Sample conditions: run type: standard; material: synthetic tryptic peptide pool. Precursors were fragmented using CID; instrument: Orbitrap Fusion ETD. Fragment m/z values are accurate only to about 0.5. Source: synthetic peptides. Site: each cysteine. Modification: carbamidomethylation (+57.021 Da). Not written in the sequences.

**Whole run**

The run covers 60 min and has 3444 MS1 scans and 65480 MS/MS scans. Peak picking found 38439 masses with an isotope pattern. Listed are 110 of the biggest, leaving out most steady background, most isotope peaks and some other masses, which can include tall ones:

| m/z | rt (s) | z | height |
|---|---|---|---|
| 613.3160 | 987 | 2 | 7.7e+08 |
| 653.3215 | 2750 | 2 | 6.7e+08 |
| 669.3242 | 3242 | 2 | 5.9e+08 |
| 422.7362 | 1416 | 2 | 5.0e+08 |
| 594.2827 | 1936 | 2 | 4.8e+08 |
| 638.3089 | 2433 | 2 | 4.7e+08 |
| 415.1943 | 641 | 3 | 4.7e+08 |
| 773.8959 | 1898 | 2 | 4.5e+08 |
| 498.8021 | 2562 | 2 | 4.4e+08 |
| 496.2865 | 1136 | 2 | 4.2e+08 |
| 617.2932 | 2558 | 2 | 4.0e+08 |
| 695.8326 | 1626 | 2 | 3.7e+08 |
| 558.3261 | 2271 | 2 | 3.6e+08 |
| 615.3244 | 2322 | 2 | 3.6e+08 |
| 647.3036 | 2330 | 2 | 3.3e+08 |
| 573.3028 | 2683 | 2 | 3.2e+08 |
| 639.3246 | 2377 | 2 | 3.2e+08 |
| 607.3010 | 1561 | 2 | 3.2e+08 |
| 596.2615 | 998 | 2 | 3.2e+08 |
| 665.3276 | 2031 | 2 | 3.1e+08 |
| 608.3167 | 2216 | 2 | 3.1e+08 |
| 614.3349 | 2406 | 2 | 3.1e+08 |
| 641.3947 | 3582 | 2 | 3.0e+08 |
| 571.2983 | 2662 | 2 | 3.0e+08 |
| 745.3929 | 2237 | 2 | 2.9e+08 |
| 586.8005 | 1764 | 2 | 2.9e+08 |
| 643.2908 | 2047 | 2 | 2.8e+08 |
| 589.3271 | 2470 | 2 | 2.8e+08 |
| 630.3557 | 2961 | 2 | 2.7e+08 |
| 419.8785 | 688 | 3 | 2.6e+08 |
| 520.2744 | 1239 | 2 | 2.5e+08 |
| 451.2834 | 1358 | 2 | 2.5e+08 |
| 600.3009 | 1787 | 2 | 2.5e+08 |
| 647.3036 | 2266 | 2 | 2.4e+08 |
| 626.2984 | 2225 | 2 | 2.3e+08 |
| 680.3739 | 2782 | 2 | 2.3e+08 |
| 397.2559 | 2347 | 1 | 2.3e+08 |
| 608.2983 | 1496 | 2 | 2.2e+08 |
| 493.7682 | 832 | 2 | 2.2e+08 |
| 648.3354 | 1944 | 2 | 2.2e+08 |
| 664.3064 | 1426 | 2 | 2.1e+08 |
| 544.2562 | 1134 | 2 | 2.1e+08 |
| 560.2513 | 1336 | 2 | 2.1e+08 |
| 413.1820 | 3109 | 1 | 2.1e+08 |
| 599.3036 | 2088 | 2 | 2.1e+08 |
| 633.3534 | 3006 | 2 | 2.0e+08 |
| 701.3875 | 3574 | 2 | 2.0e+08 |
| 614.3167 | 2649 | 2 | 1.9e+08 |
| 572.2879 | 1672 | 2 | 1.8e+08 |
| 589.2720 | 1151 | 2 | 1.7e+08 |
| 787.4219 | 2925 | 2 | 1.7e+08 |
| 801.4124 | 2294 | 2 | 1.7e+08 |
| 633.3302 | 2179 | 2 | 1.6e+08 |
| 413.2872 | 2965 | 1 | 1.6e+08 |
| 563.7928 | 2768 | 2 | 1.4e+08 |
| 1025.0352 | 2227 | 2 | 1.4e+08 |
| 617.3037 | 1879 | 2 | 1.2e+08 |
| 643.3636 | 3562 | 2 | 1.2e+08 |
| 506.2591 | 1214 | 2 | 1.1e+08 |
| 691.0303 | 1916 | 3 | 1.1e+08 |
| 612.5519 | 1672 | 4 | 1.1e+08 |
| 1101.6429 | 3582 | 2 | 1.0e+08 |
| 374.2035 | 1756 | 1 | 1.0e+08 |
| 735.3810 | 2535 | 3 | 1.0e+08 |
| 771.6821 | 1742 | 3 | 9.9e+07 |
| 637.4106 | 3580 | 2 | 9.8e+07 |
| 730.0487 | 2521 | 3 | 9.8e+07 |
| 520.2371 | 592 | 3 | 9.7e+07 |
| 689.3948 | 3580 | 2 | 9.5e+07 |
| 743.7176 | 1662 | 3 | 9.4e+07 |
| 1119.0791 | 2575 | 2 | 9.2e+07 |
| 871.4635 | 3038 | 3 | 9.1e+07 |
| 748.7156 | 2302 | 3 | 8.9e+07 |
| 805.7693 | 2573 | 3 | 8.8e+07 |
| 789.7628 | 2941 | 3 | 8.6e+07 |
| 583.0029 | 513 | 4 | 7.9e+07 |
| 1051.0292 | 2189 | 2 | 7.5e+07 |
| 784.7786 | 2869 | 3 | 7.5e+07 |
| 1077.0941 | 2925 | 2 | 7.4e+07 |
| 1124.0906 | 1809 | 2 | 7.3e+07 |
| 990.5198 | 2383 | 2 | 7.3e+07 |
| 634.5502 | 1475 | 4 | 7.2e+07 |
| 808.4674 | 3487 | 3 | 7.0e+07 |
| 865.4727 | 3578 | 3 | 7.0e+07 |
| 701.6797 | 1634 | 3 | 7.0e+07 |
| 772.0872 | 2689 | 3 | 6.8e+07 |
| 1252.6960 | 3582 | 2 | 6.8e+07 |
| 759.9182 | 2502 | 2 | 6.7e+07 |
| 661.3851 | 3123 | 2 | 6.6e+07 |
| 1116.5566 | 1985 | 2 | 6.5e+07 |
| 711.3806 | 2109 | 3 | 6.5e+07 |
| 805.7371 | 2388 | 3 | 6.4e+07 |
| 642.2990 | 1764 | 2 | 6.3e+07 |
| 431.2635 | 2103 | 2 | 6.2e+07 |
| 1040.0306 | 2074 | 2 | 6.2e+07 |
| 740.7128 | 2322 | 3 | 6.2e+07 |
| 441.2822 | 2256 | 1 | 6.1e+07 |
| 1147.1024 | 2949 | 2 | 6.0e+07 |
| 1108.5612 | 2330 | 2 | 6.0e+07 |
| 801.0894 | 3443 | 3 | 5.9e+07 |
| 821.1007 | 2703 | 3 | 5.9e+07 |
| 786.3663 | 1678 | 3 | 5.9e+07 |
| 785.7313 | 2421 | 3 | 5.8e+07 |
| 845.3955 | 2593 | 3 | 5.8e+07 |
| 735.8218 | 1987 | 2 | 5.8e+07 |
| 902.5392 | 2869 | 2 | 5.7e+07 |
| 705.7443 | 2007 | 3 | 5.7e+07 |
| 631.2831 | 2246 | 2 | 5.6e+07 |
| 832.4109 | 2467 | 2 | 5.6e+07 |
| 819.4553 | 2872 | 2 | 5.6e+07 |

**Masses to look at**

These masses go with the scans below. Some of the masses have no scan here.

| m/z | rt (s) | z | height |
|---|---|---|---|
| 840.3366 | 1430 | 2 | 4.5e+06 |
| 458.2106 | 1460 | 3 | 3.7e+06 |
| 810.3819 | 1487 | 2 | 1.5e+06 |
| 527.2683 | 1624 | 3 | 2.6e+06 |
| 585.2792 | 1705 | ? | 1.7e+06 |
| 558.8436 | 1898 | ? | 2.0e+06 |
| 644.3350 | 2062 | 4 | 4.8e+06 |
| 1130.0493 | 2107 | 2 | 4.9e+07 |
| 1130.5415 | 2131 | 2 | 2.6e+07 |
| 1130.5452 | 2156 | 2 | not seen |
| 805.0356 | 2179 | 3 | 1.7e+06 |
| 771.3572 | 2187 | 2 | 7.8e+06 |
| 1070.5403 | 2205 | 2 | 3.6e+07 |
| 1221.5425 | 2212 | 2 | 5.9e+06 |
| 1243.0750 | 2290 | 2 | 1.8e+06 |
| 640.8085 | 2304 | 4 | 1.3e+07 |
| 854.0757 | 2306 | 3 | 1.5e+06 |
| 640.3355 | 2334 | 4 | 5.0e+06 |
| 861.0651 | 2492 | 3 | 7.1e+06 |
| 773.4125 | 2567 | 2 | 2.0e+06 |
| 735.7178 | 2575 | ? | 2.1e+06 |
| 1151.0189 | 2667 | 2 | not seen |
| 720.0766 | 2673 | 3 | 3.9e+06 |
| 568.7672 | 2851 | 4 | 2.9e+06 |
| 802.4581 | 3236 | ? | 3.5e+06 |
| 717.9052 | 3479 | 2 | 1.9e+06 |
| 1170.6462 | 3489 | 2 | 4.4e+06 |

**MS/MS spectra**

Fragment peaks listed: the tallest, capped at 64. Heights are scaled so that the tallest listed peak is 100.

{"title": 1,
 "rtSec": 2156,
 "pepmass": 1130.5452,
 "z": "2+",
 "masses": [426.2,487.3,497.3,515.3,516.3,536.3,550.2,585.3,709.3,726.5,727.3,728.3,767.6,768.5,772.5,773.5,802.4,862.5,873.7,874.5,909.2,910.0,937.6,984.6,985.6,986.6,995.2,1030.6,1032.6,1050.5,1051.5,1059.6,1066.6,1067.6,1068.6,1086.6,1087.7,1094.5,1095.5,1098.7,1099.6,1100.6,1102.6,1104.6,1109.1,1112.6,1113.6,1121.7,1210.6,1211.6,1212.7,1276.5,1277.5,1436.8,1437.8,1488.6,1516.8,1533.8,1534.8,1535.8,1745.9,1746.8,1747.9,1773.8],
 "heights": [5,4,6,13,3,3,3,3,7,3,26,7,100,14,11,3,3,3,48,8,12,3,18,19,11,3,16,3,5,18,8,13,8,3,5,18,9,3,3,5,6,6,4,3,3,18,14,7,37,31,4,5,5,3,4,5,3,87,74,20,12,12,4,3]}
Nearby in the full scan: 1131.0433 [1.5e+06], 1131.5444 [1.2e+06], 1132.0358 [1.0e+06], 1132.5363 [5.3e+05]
Possible identities:
1. AAEN(+0.98)GAPDPPEPEPDTALLQAR, 0.95
Identified fragments: y7 at 772.5, y9 at 984.6, y10 at 1113.6, y11 at 1210.6, y13 at 1436.8, y14 at 1533.8, y14²⁺ at 767.6, y16 at 1745.9, y16²⁺ at 873.7, y17²⁺ at 909.2, y18²⁺ at 937.6, y19²⁺ at 995.2, y20²⁺ at 1059.6, b6 at 515.3, b8 at 727.3, b11 at 1050.5, b13 at 1276.5, b15 at 1488.6, b18 at 1773.8, y14-NH3 at 1516.8, b5-H2O at 426.2, b6-H2O at 497.3, b8-H2O at 709.3, b11-H2O at 1032.6, parent-H2O²⁺ at 1121.7, b6 iso1 at 516.3, b8 iso1 at 728.3, y7 iso1 at 773.5, y9 iso1 at 985.6, b11 iso1 at 1051.5, y11 iso1 at 1211.6, b13 iso1 at 1277.5, y14 iso1 at 1534.8, y16 iso1 at 1746.8

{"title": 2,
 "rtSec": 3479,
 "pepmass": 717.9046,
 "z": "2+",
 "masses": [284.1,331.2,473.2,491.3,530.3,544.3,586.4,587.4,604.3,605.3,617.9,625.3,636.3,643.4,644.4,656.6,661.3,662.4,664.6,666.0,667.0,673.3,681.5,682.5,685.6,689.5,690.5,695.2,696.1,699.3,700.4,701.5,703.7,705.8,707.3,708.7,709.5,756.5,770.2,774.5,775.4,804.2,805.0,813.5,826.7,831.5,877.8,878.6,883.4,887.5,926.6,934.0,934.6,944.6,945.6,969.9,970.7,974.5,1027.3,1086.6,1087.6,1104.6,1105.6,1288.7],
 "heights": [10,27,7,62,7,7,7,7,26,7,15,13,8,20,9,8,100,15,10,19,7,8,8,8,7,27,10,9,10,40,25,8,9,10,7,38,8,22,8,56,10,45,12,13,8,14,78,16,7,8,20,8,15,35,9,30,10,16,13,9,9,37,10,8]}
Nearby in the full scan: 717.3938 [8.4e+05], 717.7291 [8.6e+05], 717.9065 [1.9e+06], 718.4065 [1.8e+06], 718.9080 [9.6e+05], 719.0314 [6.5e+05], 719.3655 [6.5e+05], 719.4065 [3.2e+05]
Possible identities:
1. SLFLSLLGLCPSK, 0.99
Identified fragments: y3 at 331.2, y4 at 491.3, y5 at 604.3, y6 at 661.3, y8 at 887.5, y9 at 974.5, y10 at 1087.6, y10²⁺ at 544.3, y11²⁺ at 617.9, b8 at 831.5, b9 at 944.6, b10 at 1104.6, b12 at 1288.7, y4-H2O at 473.2, y5-H2O at 586.4, b5-H2O at 530.3, b6-H2O at 643.4, b7-H2O at 756.5, b8-H2O at 813.5, b9-H2O at 926.6, b10-H2O at 1086.6, y7 or b7 at 774.5, parent-H2O²⁺ at 708.7, y5 iso1 at 605.3, b6-H2O iso1 at 644.4, y6 iso1 at 662.4, b9 iso1 at 945.6, b10 iso1 at 1105.6

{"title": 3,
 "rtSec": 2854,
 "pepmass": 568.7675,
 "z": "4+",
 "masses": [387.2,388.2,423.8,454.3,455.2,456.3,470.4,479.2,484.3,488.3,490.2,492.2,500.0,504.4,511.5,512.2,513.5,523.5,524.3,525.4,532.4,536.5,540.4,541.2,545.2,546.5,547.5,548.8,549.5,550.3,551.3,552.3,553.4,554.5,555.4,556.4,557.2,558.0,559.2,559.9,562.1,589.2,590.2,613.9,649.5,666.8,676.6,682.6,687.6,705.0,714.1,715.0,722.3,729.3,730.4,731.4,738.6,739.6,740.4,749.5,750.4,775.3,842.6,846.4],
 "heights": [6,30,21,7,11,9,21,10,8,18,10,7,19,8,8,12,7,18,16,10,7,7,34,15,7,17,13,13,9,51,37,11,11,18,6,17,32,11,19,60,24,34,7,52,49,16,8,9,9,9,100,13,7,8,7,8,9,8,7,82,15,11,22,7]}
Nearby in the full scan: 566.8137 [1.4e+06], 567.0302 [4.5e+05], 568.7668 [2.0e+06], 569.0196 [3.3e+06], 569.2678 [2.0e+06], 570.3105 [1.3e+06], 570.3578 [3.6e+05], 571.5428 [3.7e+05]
Possible identities:
1. NCSQVWAEALSDFTHLHEK, 0.99
Identified fragments: y9²⁺ at 557.2, y10²⁺ at 613.9, y11²⁺ at 649.5, y12²⁺ at 714.1, y13²⁺ at 749.5, y14²⁺ at 842.6, b4 at 490.2, b5 at 589.2, b6 at 775.3, b7 at 846.4, b5 iso1 at 590.2

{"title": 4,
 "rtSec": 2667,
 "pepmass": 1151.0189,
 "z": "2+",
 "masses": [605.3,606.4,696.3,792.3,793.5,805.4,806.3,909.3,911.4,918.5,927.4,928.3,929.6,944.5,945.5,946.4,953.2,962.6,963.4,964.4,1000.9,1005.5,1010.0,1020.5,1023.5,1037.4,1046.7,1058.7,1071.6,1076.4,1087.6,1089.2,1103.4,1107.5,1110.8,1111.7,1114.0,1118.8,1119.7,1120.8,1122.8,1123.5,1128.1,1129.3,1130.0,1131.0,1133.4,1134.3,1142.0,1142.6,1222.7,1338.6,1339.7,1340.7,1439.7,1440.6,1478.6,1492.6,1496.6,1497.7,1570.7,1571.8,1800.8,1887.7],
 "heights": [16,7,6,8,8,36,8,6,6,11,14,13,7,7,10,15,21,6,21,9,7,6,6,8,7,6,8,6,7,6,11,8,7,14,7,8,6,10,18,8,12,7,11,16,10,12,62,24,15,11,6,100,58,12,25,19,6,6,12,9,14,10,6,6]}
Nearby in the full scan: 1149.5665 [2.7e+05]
Possible identities:
1. DNALSTEMTPCYISLSEDVR, 0.90
Identified fragments: y5 at 605.3, y7 at 805.4, y8 at 918.5, y11 at 1338.6, y12 at 1439.7, y13 at 1570.7, y15 at 1800.8, y16 at 1887.7, y16²⁺ at 944.5, b9 at 963.4, b13 at 1496.6, b9-H2O at 945.5, b9-NH3 at 946.4, b13-H2O at 1478.6, parent-H2O²⁺ at 1142.0, y5 iso1 at 606.4, y7 iso1 at 806.3, b9 iso1 at 964.4, y11 iso1 at 1339.7, y12 iso1 at 1440.6, b13 iso1 at 1497.7, y13 iso1 at 1571.8

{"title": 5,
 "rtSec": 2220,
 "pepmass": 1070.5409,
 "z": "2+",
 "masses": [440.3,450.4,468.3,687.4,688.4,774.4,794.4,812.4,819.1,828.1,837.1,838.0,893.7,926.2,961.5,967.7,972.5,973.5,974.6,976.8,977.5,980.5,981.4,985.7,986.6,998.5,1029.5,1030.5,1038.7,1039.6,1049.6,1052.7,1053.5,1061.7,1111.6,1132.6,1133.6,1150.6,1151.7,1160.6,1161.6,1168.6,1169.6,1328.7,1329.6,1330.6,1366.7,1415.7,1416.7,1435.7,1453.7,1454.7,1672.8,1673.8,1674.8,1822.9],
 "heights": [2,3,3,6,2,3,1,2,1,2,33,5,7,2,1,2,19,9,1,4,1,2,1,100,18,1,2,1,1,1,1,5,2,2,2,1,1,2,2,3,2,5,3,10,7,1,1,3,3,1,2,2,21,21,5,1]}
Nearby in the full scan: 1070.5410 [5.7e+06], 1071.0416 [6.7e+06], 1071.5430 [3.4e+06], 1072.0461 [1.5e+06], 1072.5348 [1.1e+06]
Possible identities:
1. GIPSLPCSPASTPTSPSALGSR, 0.90
Identified fragments: y7 at 687.4, y8 at 774.4, y10 at 972.5, y12 at 1160.6, y14 at 1328.7, y15 at 1415.7, y17 at 1672.8, y17²⁺ at 837.1, y18²⁺ at 893.7, y20²⁺ at 985.7, b5 at 468.3, b8 at 812.4, b10 at 980.5, b12 at 1168.6, b14 at 1366.7, b15 at 1453.7, b5-H2O at 450.4, b12-H2O at 1150.6, b15-H2O at 1435.7, y7 iso1 at 688.4, y10 iso1 at 973.5, b10 iso1 at 981.4, b12-H2O iso1 at 1151.7, y12 iso1 at 1161.6, b12 iso1 at 1169.6, y14 iso1 at 1329.6, y15 iso1 at 1416.7, b15 iso1 at 1454.7, y17 iso1 at 1673.8

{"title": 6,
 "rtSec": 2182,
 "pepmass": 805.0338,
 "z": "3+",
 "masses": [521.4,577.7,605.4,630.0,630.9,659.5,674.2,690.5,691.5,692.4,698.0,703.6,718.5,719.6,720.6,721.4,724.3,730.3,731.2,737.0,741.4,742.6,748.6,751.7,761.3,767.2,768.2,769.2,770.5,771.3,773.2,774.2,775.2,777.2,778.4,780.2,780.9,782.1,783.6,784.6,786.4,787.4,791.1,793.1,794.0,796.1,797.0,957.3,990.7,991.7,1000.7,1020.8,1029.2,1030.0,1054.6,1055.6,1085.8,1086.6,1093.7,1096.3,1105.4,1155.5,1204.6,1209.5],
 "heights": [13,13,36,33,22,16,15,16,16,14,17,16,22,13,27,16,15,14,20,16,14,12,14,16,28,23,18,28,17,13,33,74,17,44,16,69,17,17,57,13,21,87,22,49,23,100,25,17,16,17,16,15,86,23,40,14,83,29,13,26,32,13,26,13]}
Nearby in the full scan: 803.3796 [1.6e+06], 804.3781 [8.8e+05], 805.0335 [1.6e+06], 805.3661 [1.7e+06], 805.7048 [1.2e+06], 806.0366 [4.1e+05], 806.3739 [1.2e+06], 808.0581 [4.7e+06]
Possible identities:
1. DQLGSSFHSHLPELHM(+15.99)FQTEG, 0.99
Identified fragments: y10 at 1204.6, y11²⁺ at 659.5, y16²⁺ at 957.3, y17²⁺ at 1000.7, y18²⁺ at 1029.2, y19²⁺ at 1085.8, b11 at 1209.5, b11²⁺ at 605.4, b17²⁺ at 990.7, b18²⁺ at 1054.6, b19²⁺ at 1105.4, b20³⁺ at 780.2

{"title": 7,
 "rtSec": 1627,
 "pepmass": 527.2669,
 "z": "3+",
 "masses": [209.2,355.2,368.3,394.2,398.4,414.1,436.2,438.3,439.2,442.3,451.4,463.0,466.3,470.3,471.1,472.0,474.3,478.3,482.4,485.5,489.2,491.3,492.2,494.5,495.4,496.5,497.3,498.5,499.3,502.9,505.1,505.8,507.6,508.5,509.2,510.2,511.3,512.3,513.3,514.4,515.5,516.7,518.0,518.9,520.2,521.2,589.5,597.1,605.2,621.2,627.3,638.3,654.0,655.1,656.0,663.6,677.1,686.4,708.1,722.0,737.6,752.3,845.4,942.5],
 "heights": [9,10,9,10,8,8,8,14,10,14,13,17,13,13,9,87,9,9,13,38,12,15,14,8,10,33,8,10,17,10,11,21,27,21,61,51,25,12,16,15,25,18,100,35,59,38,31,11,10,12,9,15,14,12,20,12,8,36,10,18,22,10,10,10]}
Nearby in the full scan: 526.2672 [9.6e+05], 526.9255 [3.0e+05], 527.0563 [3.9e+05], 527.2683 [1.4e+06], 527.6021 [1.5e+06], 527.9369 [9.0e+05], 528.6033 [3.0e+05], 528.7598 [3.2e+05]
Possible identities:
1. HAMVAKPPVVCSHF, 0.99
Identified fragments: y7 at 845.4, y8 at 942.5, y8²⁺ at 472.0, y12²⁺ at 686.4, y13²⁺ at 722.0, b2 at 209.2, b6 at 638.3, b7²⁺ at 368.3, b9²⁺ at 466.3, b13²⁺ at 708.1

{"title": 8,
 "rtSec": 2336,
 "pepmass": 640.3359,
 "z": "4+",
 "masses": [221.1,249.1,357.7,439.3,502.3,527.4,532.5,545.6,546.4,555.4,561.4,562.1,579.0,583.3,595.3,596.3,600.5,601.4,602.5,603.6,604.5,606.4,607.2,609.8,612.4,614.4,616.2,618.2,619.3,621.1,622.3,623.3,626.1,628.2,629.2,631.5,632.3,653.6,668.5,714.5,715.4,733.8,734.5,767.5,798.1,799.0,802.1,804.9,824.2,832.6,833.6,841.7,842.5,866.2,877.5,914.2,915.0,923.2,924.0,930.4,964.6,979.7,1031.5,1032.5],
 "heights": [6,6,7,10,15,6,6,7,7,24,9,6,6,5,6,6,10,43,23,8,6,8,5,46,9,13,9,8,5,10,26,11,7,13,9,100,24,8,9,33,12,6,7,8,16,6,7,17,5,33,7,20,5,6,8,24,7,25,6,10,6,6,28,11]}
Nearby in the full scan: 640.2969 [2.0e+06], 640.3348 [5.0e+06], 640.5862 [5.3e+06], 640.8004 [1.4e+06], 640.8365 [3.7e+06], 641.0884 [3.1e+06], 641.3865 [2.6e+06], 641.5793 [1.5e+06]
Possible identities:
1. IIHINTTHNSFGMQSYIVNQLK, 0.99
Identified fragments: y4 at 502.3, y5 at 601.4, y6 at 714.5, y7 at 877.5, y7²⁺ at 439.3, y8 at 964.6, y10²⁺ at 612.4, b8 at 930.4, b12²⁺ at 668.5, b13²⁺ at 733.8, b14²⁺ at 798.1, b15²⁺ at 841.7, b16²⁺ at 923.2, b17²⁺ at 979.7, b17³⁺ at 653.6, b21³⁺ at 804.9, b15-H2O²⁺ at 832.6, b16-H2O²⁺ at 914.2, y6 iso1 at 715.4

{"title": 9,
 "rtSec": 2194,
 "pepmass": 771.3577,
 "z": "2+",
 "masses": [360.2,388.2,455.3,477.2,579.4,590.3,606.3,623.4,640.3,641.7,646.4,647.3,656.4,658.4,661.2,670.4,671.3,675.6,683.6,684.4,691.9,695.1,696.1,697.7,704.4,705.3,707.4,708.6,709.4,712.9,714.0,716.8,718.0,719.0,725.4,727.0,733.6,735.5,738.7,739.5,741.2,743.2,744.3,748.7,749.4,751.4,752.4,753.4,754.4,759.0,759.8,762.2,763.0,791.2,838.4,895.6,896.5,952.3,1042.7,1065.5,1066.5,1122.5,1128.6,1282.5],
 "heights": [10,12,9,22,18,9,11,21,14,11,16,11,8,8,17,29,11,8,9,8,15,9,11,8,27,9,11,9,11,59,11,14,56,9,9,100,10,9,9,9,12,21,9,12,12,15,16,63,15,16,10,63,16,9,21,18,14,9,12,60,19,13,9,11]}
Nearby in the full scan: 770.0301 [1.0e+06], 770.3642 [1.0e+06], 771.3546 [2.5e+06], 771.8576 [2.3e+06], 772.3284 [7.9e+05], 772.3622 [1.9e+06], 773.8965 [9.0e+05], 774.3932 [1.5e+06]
Possible identities:
1. SYYSHLSGGLGCGLA, 0.99
Identified fragments: y5 at 477.2, y6 at 590.3, y7 at 647.3, y8 at 704.4, y12 at 1128.6, y13²⁺ at 646.4, b6 at 751.4, b7 at 838.4, b10 at 1065.5, b11 at 1122.5, b12 at 1282.5, b14²⁺ at 727.0, b14-H2O²⁺ at 718.0, parent-H2O²⁺ at 762.2, y8 iso1 at 705.3, b10 iso1 at 1066.5

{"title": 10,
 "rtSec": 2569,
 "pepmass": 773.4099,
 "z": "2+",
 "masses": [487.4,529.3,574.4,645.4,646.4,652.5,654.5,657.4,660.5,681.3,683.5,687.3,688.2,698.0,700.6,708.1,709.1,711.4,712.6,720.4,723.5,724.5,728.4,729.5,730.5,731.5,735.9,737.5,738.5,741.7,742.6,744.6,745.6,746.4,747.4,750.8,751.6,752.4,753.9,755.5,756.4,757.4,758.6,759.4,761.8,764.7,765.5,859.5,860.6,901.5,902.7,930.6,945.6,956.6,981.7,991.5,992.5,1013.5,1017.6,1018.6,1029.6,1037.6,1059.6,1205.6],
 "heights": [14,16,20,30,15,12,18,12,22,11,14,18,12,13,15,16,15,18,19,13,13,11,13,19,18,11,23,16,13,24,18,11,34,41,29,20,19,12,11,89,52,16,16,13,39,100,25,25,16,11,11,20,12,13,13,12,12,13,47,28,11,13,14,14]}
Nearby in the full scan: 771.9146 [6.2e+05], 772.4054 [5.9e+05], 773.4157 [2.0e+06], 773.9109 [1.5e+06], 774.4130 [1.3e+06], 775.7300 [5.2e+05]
Possible identities:
1. ANDDISALTASNLLK, 0.99
Identified fragments: y4 at 487.4, y5 at 574.4, y6 at 645.4, y7 at 746.4, y8 at 859.5, y9 at 930.6, y10 at 1017.6, b5 at 529.3, b7 at 687.3, y7-H2O at 728.4, parent-H2O²⁺ at 764.7, y6 iso1 at 646.4, y8 iso1 at 860.6, y10 iso1 at 1018.6

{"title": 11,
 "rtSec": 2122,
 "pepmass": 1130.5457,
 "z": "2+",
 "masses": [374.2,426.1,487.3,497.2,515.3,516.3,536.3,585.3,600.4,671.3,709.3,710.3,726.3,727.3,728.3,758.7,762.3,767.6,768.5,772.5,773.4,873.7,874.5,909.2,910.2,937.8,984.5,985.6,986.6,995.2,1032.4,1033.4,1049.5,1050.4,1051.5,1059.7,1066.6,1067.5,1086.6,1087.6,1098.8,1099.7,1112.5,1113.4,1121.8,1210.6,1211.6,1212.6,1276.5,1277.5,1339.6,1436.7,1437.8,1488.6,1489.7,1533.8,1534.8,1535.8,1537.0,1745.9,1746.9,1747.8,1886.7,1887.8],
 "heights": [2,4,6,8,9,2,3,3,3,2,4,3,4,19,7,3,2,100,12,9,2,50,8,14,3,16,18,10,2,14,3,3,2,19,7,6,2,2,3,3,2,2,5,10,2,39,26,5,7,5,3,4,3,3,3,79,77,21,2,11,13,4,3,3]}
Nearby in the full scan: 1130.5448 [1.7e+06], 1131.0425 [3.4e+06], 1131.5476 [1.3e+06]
Same precursor as scan 1. Recurring here: scan 1's y14, y14²⁺, y16, y16²⁺, y17²⁺, y18²⁺, y19²⁺ and y20²⁺.
Possible identities:
1. AAEN(+0.98)GAPDPPEPEPDTALLQAR, 0.90
Identified fragments: y3 at 374.2, y5 at 600.4, y6 at 671.3, y7 at 772.5, y9 at 984.5, y10 at 1113.4, y11 at 1210.6, y12 at 1339.6, y13 at 1436.7, y14 at 1533.8, y14²⁺ at 767.6, y16 at 1745.9, y16²⁺ at 873.7, y17²⁺ at 909.2, y18²⁺ at 937.8, y19²⁺ at 995.2, y20²⁺ at 1059.7, b6 at 515.3, b8 at 727.3, b11 at 1050.4, b13 at 1276.5, b15 at 1488.6, b19 at 1886.7, b5-H2O at 426.1, b6-H2O at 497.2, b8-H2O at 709.3, b11-H2O at 1032.4, b6 iso1 at 516.3, b8 iso1 at 728.3, y7 iso1 at 773.4, y9 iso1 at 985.6, b11 iso1 at 1051.5, y11 iso1 at 1211.6, b13 iso1 at 1277.5, y13 iso1 at 1437.8, b15 iso1 at 1489.7, y14 iso1 at 1534.8, y16 iso1 at 1746.9, b19 iso1 at 1887.8

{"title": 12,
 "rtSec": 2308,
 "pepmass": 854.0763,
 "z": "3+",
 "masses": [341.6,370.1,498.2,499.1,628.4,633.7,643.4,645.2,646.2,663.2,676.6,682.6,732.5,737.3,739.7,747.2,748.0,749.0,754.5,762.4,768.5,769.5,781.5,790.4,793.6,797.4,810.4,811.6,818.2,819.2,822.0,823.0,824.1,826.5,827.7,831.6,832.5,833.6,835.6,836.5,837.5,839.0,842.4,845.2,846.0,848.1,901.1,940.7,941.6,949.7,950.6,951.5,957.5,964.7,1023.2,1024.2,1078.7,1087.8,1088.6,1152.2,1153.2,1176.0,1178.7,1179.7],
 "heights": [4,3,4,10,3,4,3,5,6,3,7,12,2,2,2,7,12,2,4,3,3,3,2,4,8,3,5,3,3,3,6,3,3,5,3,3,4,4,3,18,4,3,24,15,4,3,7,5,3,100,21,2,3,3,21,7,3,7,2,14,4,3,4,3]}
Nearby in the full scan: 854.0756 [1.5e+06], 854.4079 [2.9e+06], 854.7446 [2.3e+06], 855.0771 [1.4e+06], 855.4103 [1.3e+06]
Possible identities:
1. QEEEFPSQSFPVWTADHLKER, 0.90
Identified fragments: y6 at 797.4, y15²⁺ at 901.1, y16²⁺ at 949.7, y17²⁺ at 1023.2, y19²⁺ at 1152.2, b5 at 663.2, b4-H2O at 498.2, b4-NH3 at 499.1, y5 or y17³⁺ at 682.6

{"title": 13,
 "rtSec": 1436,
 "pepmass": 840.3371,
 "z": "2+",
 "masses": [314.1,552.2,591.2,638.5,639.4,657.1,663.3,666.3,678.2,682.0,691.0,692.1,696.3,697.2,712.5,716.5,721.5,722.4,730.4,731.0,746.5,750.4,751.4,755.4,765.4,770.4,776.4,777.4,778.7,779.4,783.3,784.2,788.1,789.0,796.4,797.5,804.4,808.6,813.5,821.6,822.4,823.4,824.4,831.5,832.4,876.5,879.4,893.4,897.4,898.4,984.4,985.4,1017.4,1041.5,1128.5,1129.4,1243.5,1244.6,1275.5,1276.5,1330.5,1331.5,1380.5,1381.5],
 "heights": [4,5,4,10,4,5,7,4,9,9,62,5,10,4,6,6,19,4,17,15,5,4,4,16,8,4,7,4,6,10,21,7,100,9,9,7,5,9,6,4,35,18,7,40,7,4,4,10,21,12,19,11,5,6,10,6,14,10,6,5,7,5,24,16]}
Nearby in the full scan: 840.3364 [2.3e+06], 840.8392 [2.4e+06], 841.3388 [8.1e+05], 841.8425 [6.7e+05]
Possible identities:
1. GLEPEHSFSGSDSEDS, 0.99
Identified fragments: y5 at 552.2, y7 at 696.3, y8 at 783.3, y10 at 1017.4, y13 at 1380.5, y13²⁺ at 691.0, y14²⁺ at 755.4, b6 at 663.3, b7 at 750.4, b8 at 897.4, b9 at 984.4, b10 at 1041.5, b11 at 1128.5, b12 at 1243.5, b13 at 1330.5, b14²⁺ at 730.4, b15²⁺ at 788.1, y7-H2O at 678.2, y8-H2O at 765.4, y13-H2O²⁺ at 682.0, b8-H2O at 879.4, parent-H2O²⁺ at 831.5, y7 iso1 at 697.2, y8 iso1 at 784.2, b8 iso1 at 898.4, b9 iso1 at 985.4, b11 iso1 at 1129.4, b12 iso1 at 1244.6, b13 iso1 at 1331.5, y13 iso1 at 1381.5

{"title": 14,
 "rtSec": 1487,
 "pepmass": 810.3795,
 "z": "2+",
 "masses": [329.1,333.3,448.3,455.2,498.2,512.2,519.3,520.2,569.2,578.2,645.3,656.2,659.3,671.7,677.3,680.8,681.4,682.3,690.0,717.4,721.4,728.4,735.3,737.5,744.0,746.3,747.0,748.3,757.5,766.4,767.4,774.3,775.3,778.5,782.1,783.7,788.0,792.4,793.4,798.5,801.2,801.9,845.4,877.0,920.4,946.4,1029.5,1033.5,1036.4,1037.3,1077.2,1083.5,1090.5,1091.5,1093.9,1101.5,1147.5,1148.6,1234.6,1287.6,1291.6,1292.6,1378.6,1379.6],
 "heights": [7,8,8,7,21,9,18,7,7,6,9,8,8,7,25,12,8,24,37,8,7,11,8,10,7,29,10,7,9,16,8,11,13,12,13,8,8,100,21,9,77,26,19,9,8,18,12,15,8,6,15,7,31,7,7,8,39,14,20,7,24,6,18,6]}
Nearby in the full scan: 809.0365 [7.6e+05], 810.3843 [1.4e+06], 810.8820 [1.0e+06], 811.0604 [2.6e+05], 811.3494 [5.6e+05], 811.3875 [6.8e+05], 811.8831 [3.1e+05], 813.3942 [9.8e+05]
Possible identities: none found

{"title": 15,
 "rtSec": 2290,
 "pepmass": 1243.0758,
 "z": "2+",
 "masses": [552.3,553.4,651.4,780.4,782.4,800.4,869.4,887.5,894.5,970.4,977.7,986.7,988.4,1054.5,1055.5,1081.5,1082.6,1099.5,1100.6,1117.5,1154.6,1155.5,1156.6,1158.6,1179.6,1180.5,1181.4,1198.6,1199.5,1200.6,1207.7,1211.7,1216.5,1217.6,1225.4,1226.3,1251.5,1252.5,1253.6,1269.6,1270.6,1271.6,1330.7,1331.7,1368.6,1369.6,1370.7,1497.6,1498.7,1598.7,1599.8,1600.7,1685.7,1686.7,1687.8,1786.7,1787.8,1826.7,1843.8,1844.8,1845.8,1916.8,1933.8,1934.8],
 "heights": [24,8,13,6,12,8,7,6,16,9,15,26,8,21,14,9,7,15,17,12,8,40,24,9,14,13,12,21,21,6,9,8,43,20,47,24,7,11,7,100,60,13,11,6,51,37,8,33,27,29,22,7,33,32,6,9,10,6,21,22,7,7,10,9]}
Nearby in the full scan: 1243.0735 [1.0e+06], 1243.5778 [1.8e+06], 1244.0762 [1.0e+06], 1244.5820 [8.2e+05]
Possible identities:
1. GLDLDQGTSTEVNTCNEVYELK, 0.99
Identified fragments: y4 at 552.3, y5 at 651.4, y6 at 780.4, y7 at 894.5, y8 at 1054.5, y9 at 1155.5, y10 at 1269.6, y11 at 1368.6, y12 at 1497.6, y13 at 1598.7, y14 at 1685.7, y15 at 1786.7, y16 at 1843.8, y17²⁺ at 986.7, y19²⁺ at 1100.6, b8 at 800.4, b9 at 887.5, b10 at 988.4, b11 at 1117.5, b12 at 1216.5, b13 at 1330.7, b18 at 1933.8, y10-H2O at 1251.5, y10-NH3 at 1252.5, y16-NH3 at 1826.7, b8-H2O at 782.4, b9-H2O at 869.4, b10-H2O at 970.4, b11-H2O at 1099.5, b12-H2O at 1198.6, b12-NH3 at 1199.5, b18-NH3 at 1916.8, y4 iso1 at 553.4, y8 iso1 at 1055.5, y9 iso1 at 1156.6, b12-NH3 iso1 at 1200.6, b12 iso1 at 1217.6, y10-NH3 iso1 at 1253.6, y10 iso1 at 1270.6, b13 iso1 at 1331.7, y11 iso1 at 1369.6, y12 iso1 at 1498.7, y13 iso1 at 1599.8, y14 iso1 at 1686.7, y15 iso1 at 1787.8, y16 iso1 at 1844.8, b18 iso1 at 1934.8

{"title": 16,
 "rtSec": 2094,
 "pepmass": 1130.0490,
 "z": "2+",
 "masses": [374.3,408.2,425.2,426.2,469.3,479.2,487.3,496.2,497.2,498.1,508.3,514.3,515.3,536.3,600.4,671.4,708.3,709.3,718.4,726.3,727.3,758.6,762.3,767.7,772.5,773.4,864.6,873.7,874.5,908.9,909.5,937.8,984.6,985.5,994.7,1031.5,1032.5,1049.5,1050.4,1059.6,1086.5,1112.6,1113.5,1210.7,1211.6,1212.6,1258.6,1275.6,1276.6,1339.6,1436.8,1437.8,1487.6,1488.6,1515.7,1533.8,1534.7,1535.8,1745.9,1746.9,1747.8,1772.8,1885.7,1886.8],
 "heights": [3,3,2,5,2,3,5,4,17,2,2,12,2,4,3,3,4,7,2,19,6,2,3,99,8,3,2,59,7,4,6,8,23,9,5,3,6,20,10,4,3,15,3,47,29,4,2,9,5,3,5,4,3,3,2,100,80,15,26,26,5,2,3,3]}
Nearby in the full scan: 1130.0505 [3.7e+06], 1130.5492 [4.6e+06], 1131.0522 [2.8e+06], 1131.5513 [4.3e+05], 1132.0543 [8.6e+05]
Against scan 1, the neutral mass is about 0.99 Da lighter. Shared peaks include that scan's y13, y14, y14²⁺, y16, y16²⁺, y17²⁺, y18²⁺ and y19²⁺.
Possible identities:
1. AAENGAPDPPEPEPDTALLQAR, 0.99
Identified fragments: y3 at 374.3, y4 at 487.3, y5 at 600.4, y6 at 671.4, y7 at 772.5, y9 at 984.6, y11 at 1210.7, y12 at 1339.6, y13 at 1436.8, y14 at 1533.8, y14²⁺ at 767.7, y16 at 1745.9, y16²⁺ at 873.7, y17²⁺ at 908.9, y18²⁺ at 937.8, y19²⁺ at 994.7, b6 at 514.3, b8 at 726.3, b11 at 1049.5, b13 at 1275.6, b15 at 1487.6, b18 at 1772.8, y4-H2O at 469.3, y14-H2O at 1515.7, b5-H2O at 425.2, b5-NH3 at 426.2, b6-H2O at 496.2, b6-NH3 at 497.2, b8-H2O at 708.3, b8-NH3 at 709.3, b11-H2O at 1031.5, b11-NH3 at 1032.5, b13-NH3 at 1258.6, b6-NH3 iso1 at 498.1, b6 iso1 at 515.3, b8 iso1 at 727.3, y7 iso1 at 773.4, y9 iso1 at 985.5, b11 iso1 at 1050.4, y11 iso1 at 1211.6, b13 iso1 at 1276.6, y13 iso1 at 1437.8, b15 iso1 at 1488.6, y14 iso1 at 1534.7, y16 iso1 at 1746.9

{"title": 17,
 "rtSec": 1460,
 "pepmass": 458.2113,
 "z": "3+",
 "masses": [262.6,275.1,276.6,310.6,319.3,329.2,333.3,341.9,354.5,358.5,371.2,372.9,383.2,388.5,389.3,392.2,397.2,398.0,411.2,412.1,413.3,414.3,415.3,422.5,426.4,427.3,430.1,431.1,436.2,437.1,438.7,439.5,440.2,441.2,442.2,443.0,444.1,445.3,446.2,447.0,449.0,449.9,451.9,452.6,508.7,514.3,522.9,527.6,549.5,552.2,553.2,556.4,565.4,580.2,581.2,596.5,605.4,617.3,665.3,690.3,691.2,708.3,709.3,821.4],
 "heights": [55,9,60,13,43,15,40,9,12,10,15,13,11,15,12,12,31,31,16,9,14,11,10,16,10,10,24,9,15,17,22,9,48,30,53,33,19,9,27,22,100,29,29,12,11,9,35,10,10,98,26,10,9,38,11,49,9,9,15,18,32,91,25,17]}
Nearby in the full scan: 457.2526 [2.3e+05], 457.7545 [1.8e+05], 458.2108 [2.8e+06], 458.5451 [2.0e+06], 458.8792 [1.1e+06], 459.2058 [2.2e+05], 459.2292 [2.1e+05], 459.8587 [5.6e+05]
Possible identities:
1. HHNYLQNHFY, 0.99
Identified fragments: y2 at 329.2, y4 at 580.2, y5 at 708.3, y6 at 821.4, y6²⁺ at 411.2, b2 at 275.1, b4 at 552.2, b4²⁺ at 276.6, b5 at 665.3, b5²⁺ at 333.3, b6²⁺ at 397.2, b8²⁺ at 522.9, b9²⁺ at 596.5, b3-H2O at 371.2, b4 iso1 at 553.2, y4 iso1 at 581.2, y5 iso1 at 709.3

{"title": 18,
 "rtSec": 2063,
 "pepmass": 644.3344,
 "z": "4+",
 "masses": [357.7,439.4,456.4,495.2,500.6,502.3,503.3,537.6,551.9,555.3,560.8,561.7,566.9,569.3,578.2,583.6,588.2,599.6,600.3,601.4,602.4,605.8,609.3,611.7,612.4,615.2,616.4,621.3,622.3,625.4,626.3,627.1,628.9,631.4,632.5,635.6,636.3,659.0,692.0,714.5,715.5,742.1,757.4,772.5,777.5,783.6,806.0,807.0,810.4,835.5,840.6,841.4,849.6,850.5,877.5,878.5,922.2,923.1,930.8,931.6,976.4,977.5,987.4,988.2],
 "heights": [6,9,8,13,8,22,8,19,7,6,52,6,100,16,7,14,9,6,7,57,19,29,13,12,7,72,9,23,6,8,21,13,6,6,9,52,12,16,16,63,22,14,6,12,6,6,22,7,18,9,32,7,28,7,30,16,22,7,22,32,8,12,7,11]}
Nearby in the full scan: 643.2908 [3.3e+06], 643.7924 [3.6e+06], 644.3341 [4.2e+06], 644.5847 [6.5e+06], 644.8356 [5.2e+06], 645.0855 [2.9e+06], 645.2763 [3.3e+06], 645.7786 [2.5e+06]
Relative to scan 8, the neutral mass is about 15.99 Da heavier. The peaks in common include scan 8's y4, y5, y6, y7 and y7²⁺. Moved by the same mass, divided by the ion's charge: that scan's b13²⁺ to 742.1, b14²⁺ to 806.0, b15²⁺ to 849.6.
Possible identities:
1. IIHINTTHNSFGM(+15.99)QSYIVNQLK, 0.98
Identified fragments: y4 at 502.3, y5 at 601.4, y6 at 714.5, y6²⁺ at 357.7, y7 at 877.5, y7²⁺ at 439.4, b13²⁺ at 742.1, b14²⁺ at 806.0, b15²⁺ at 849.6, b15-H2O²⁺ at 840.6, y4 iso1 at 503.3, y5 iso1 at 602.4, y6 iso1 at 715.5, y7 iso1 at 878.5

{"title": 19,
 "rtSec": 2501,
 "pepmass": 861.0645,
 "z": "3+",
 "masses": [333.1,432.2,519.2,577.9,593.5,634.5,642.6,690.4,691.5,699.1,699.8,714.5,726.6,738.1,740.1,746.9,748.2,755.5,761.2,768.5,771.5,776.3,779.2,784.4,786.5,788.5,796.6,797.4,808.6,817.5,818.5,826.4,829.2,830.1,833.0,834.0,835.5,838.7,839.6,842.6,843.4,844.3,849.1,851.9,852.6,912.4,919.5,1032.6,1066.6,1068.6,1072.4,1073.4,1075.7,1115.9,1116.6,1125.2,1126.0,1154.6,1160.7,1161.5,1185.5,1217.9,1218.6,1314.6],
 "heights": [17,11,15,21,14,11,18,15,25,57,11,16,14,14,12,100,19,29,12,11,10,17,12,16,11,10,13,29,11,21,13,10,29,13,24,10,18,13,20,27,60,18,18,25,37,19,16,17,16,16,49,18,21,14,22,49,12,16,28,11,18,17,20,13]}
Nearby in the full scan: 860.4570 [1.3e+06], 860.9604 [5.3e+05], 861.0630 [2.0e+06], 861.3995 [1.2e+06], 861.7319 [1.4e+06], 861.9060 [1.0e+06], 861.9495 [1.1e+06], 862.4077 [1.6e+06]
Possible identities:
1. LLTCHSEEAILELCDDYSVADK, 0.99
Identified fragments: y3 at 333.1, y4 at 432.2, y5 at 519.2, y7 at 797.4, y8 at 912.4, y9 at 1072.4, y10 at 1185.5, y10²⁺ at 593.5, y11 at 1314.6, y12²⁺ at 714.5, b10 at 1154.6, b10²⁺ at 577.9, b11²⁺ at 634.5, b12²⁺ at 699.1, b13²⁺ at 755.5, b14²⁺ at 835.5, b18²⁺ at 1075.7, b19²⁺ at 1125.2, b20²⁺ at 1160.7, b18-H2O²⁺ at 1066.6, y9 iso1 at 1073.4

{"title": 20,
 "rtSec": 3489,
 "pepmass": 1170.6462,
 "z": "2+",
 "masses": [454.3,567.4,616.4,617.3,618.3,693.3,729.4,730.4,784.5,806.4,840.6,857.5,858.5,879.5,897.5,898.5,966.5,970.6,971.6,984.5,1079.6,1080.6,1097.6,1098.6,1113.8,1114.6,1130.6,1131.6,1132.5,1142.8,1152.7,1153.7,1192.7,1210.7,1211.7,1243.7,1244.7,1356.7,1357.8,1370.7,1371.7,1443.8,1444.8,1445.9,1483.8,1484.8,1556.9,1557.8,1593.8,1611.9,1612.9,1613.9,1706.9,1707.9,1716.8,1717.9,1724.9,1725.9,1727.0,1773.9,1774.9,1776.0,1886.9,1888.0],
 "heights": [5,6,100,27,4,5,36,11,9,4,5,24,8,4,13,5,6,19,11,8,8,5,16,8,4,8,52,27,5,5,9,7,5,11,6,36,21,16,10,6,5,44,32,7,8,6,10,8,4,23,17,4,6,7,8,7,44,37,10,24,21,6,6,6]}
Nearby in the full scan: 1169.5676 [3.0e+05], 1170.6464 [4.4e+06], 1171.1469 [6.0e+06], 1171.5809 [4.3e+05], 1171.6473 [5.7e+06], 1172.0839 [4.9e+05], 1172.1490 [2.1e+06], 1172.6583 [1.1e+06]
Possible identities:
1. IPTAALGCISLLCLQLPGSLSR, 0.99
Identified fragments: y6 at 616.4, y7 at 729.4, y8 at 857.5, y9 at 970.6, y10 at 1130.6, y11 at 1243.7, y12 at 1356.7, y13 at 1443.8, y14 at 1556.9, y15 at 1716.8, y16 at 1773.9, y17 at 1886.9, y21²⁺ at 1114.6, b5 at 454.3, b6 at 567.4, b8 at 784.5, b9 at 897.5, b10 at 984.5, b11 at 1097.6, b12 at 1210.7, b13 at 1370.7, b14 at 1483.8, b15 at 1611.9, b16 at 1724.9, y8-NH3 at 840.6, b9-H2O at 879.5, b10-H2O at 966.5, b11-H2O at 1079.6, b12-H2O at 1192.7, b15-H2O at 1593.8, b16-H2O at 1706.9, y6 iso1 at 617.3, y7 iso1 at 730.4, y8 iso1 at 858.5, b9 iso1 at 898.5, y9 iso1 at 971.6, b11 iso1 at 1098.6, y10 iso1 at 1131.6, b12 iso1 at 1211.7, y11 iso1 at 1244.7, y12 iso1 at 1357.8, b13 iso1 at 1371.7, y13 iso1 at 1444.8, b14 iso1 at 1484.8, y14 iso1 at 1557.8, b15 iso1 at 1612.9, y15 iso1 at 1717.9, b16 iso1 at 1725.9, y16 iso1 at 1774.9, y17 iso1 at 1888.0

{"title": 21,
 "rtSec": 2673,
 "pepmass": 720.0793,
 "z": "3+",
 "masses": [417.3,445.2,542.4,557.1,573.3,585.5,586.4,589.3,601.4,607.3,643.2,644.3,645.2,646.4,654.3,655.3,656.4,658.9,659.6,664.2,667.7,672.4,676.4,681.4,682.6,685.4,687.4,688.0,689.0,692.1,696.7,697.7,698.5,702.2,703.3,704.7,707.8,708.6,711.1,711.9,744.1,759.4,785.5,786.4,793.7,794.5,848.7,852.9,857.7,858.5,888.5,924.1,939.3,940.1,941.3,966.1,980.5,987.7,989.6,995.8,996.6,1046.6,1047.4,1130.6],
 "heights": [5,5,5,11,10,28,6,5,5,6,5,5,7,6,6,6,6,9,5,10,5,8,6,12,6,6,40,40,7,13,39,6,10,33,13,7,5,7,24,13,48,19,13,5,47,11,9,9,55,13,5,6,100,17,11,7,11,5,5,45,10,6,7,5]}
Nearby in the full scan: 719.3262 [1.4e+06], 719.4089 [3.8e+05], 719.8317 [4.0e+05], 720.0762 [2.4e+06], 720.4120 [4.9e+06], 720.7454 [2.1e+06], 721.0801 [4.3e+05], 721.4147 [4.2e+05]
Possible identities:
1. APIYQVLGFGPRSQGVILSR, 0.99
Identified fragments: y10²⁺ at 557.1, y11²⁺ at 585.5, y12²⁺ at 658.9, y13²⁺ at 687.4, y14²⁺ at 744.1, y15²⁺ at 793.7, y16²⁺ at 857.7, y17²⁺ at 939.3, y18²⁺ at 995.8, y18³⁺ at 664.2, y19³⁺ at 696.7, b4 at 445.2, b5 at 573.3, b6 at 672.4, b7 at 785.5, b9 at 989.6, b10 at 1046.6, y16-H2O²⁺ at 848.7, b6-H2O at 654.3

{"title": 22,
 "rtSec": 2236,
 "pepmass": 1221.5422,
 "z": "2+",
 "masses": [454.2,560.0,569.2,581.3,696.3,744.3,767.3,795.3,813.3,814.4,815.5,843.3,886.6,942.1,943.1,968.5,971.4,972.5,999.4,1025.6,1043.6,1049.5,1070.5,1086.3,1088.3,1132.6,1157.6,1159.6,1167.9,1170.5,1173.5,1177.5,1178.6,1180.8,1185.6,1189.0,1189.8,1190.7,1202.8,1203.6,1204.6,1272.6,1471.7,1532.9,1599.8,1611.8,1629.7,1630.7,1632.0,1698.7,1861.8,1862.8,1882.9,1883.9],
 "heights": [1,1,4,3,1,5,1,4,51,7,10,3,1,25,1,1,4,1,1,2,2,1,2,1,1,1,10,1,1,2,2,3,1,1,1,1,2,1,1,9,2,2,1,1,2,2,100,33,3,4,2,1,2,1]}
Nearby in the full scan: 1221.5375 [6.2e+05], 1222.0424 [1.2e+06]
Possible identities:
1. EADEDPGVPPYDSVQVYGYEGR, 0.99
Identified fragments: y5 at 581.3, y6 at 744.3, y7 at 843.3, y8 at 971.4, y9 at 1070.5, y10 at 1157.6, y11 at 1272.6, y14 at 1629.7, y14²⁺ at 815.5, y17 at 1882.9, y17²⁺ at 942.1, b8 at 813.3, b11 at 1170.5, b16 at 1698.7, b17 at 1861.8, b8-H2O at 795.3, b8 iso1 at 814.4, y8 iso1 at 972.5, y14 iso1 at 1630.7, b17 iso1 at 1862.8, y17 iso1 at 1883.9

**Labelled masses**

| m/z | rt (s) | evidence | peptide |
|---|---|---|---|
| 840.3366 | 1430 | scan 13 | GLEPEHSFSGSDSEDS |
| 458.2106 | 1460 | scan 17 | HHNYLQNHFY |
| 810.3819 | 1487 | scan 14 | not assigned |
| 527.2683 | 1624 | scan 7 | HAMVAKPPVVCSHF |
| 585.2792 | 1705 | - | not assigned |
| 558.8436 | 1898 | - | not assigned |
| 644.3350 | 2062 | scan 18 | IIHINTTHNSFGM(+15.99)QSYIVNQLK |
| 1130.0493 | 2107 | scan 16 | AAENGAPDPPEPEPDTALLQAR |
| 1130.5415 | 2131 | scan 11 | AAEN(+0.98)GAPDPPEPEPDTALLQAR |
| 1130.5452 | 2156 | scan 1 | AAEN(+0.98)GAPDPPEPEPDTALLQAR |
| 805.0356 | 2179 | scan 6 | DQLGSSFHSHLPELHM(+15.99)FQTEG |
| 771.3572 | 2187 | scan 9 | SYYSHLSGGLGCGLA |
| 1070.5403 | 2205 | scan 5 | GIPSLPCSPASTPTSPSALGSR |
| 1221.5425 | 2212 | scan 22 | EADEDPGVPPYDSVQVYGYEGR |
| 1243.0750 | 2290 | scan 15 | GLDLDQGTSTEVNTCNEVYELK |
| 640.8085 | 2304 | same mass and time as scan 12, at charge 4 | QEEEFPSQSFPVWTADHLKER |
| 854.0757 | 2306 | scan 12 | QEEEFPSQSFPVWTADHLKER |
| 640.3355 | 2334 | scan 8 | IIHINTTHNSFGMQSYIVNQLK |
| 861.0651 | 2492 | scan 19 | LLTCHSEEAILELCDDYSVADK |
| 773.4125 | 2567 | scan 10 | ANDDISALTASNLLK |
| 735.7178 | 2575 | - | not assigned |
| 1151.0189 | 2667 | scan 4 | DNALSTEMTPCYISLSEDVR |
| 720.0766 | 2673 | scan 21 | APIYQVLGFGPRSQGVILSR |
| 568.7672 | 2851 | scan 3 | NCSQVWAEALSDFTHLHEK |
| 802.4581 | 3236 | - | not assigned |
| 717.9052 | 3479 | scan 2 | SLFLSLLGLCPSK |
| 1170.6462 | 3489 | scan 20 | IPTAALGCISLLCLQLPGSLSR |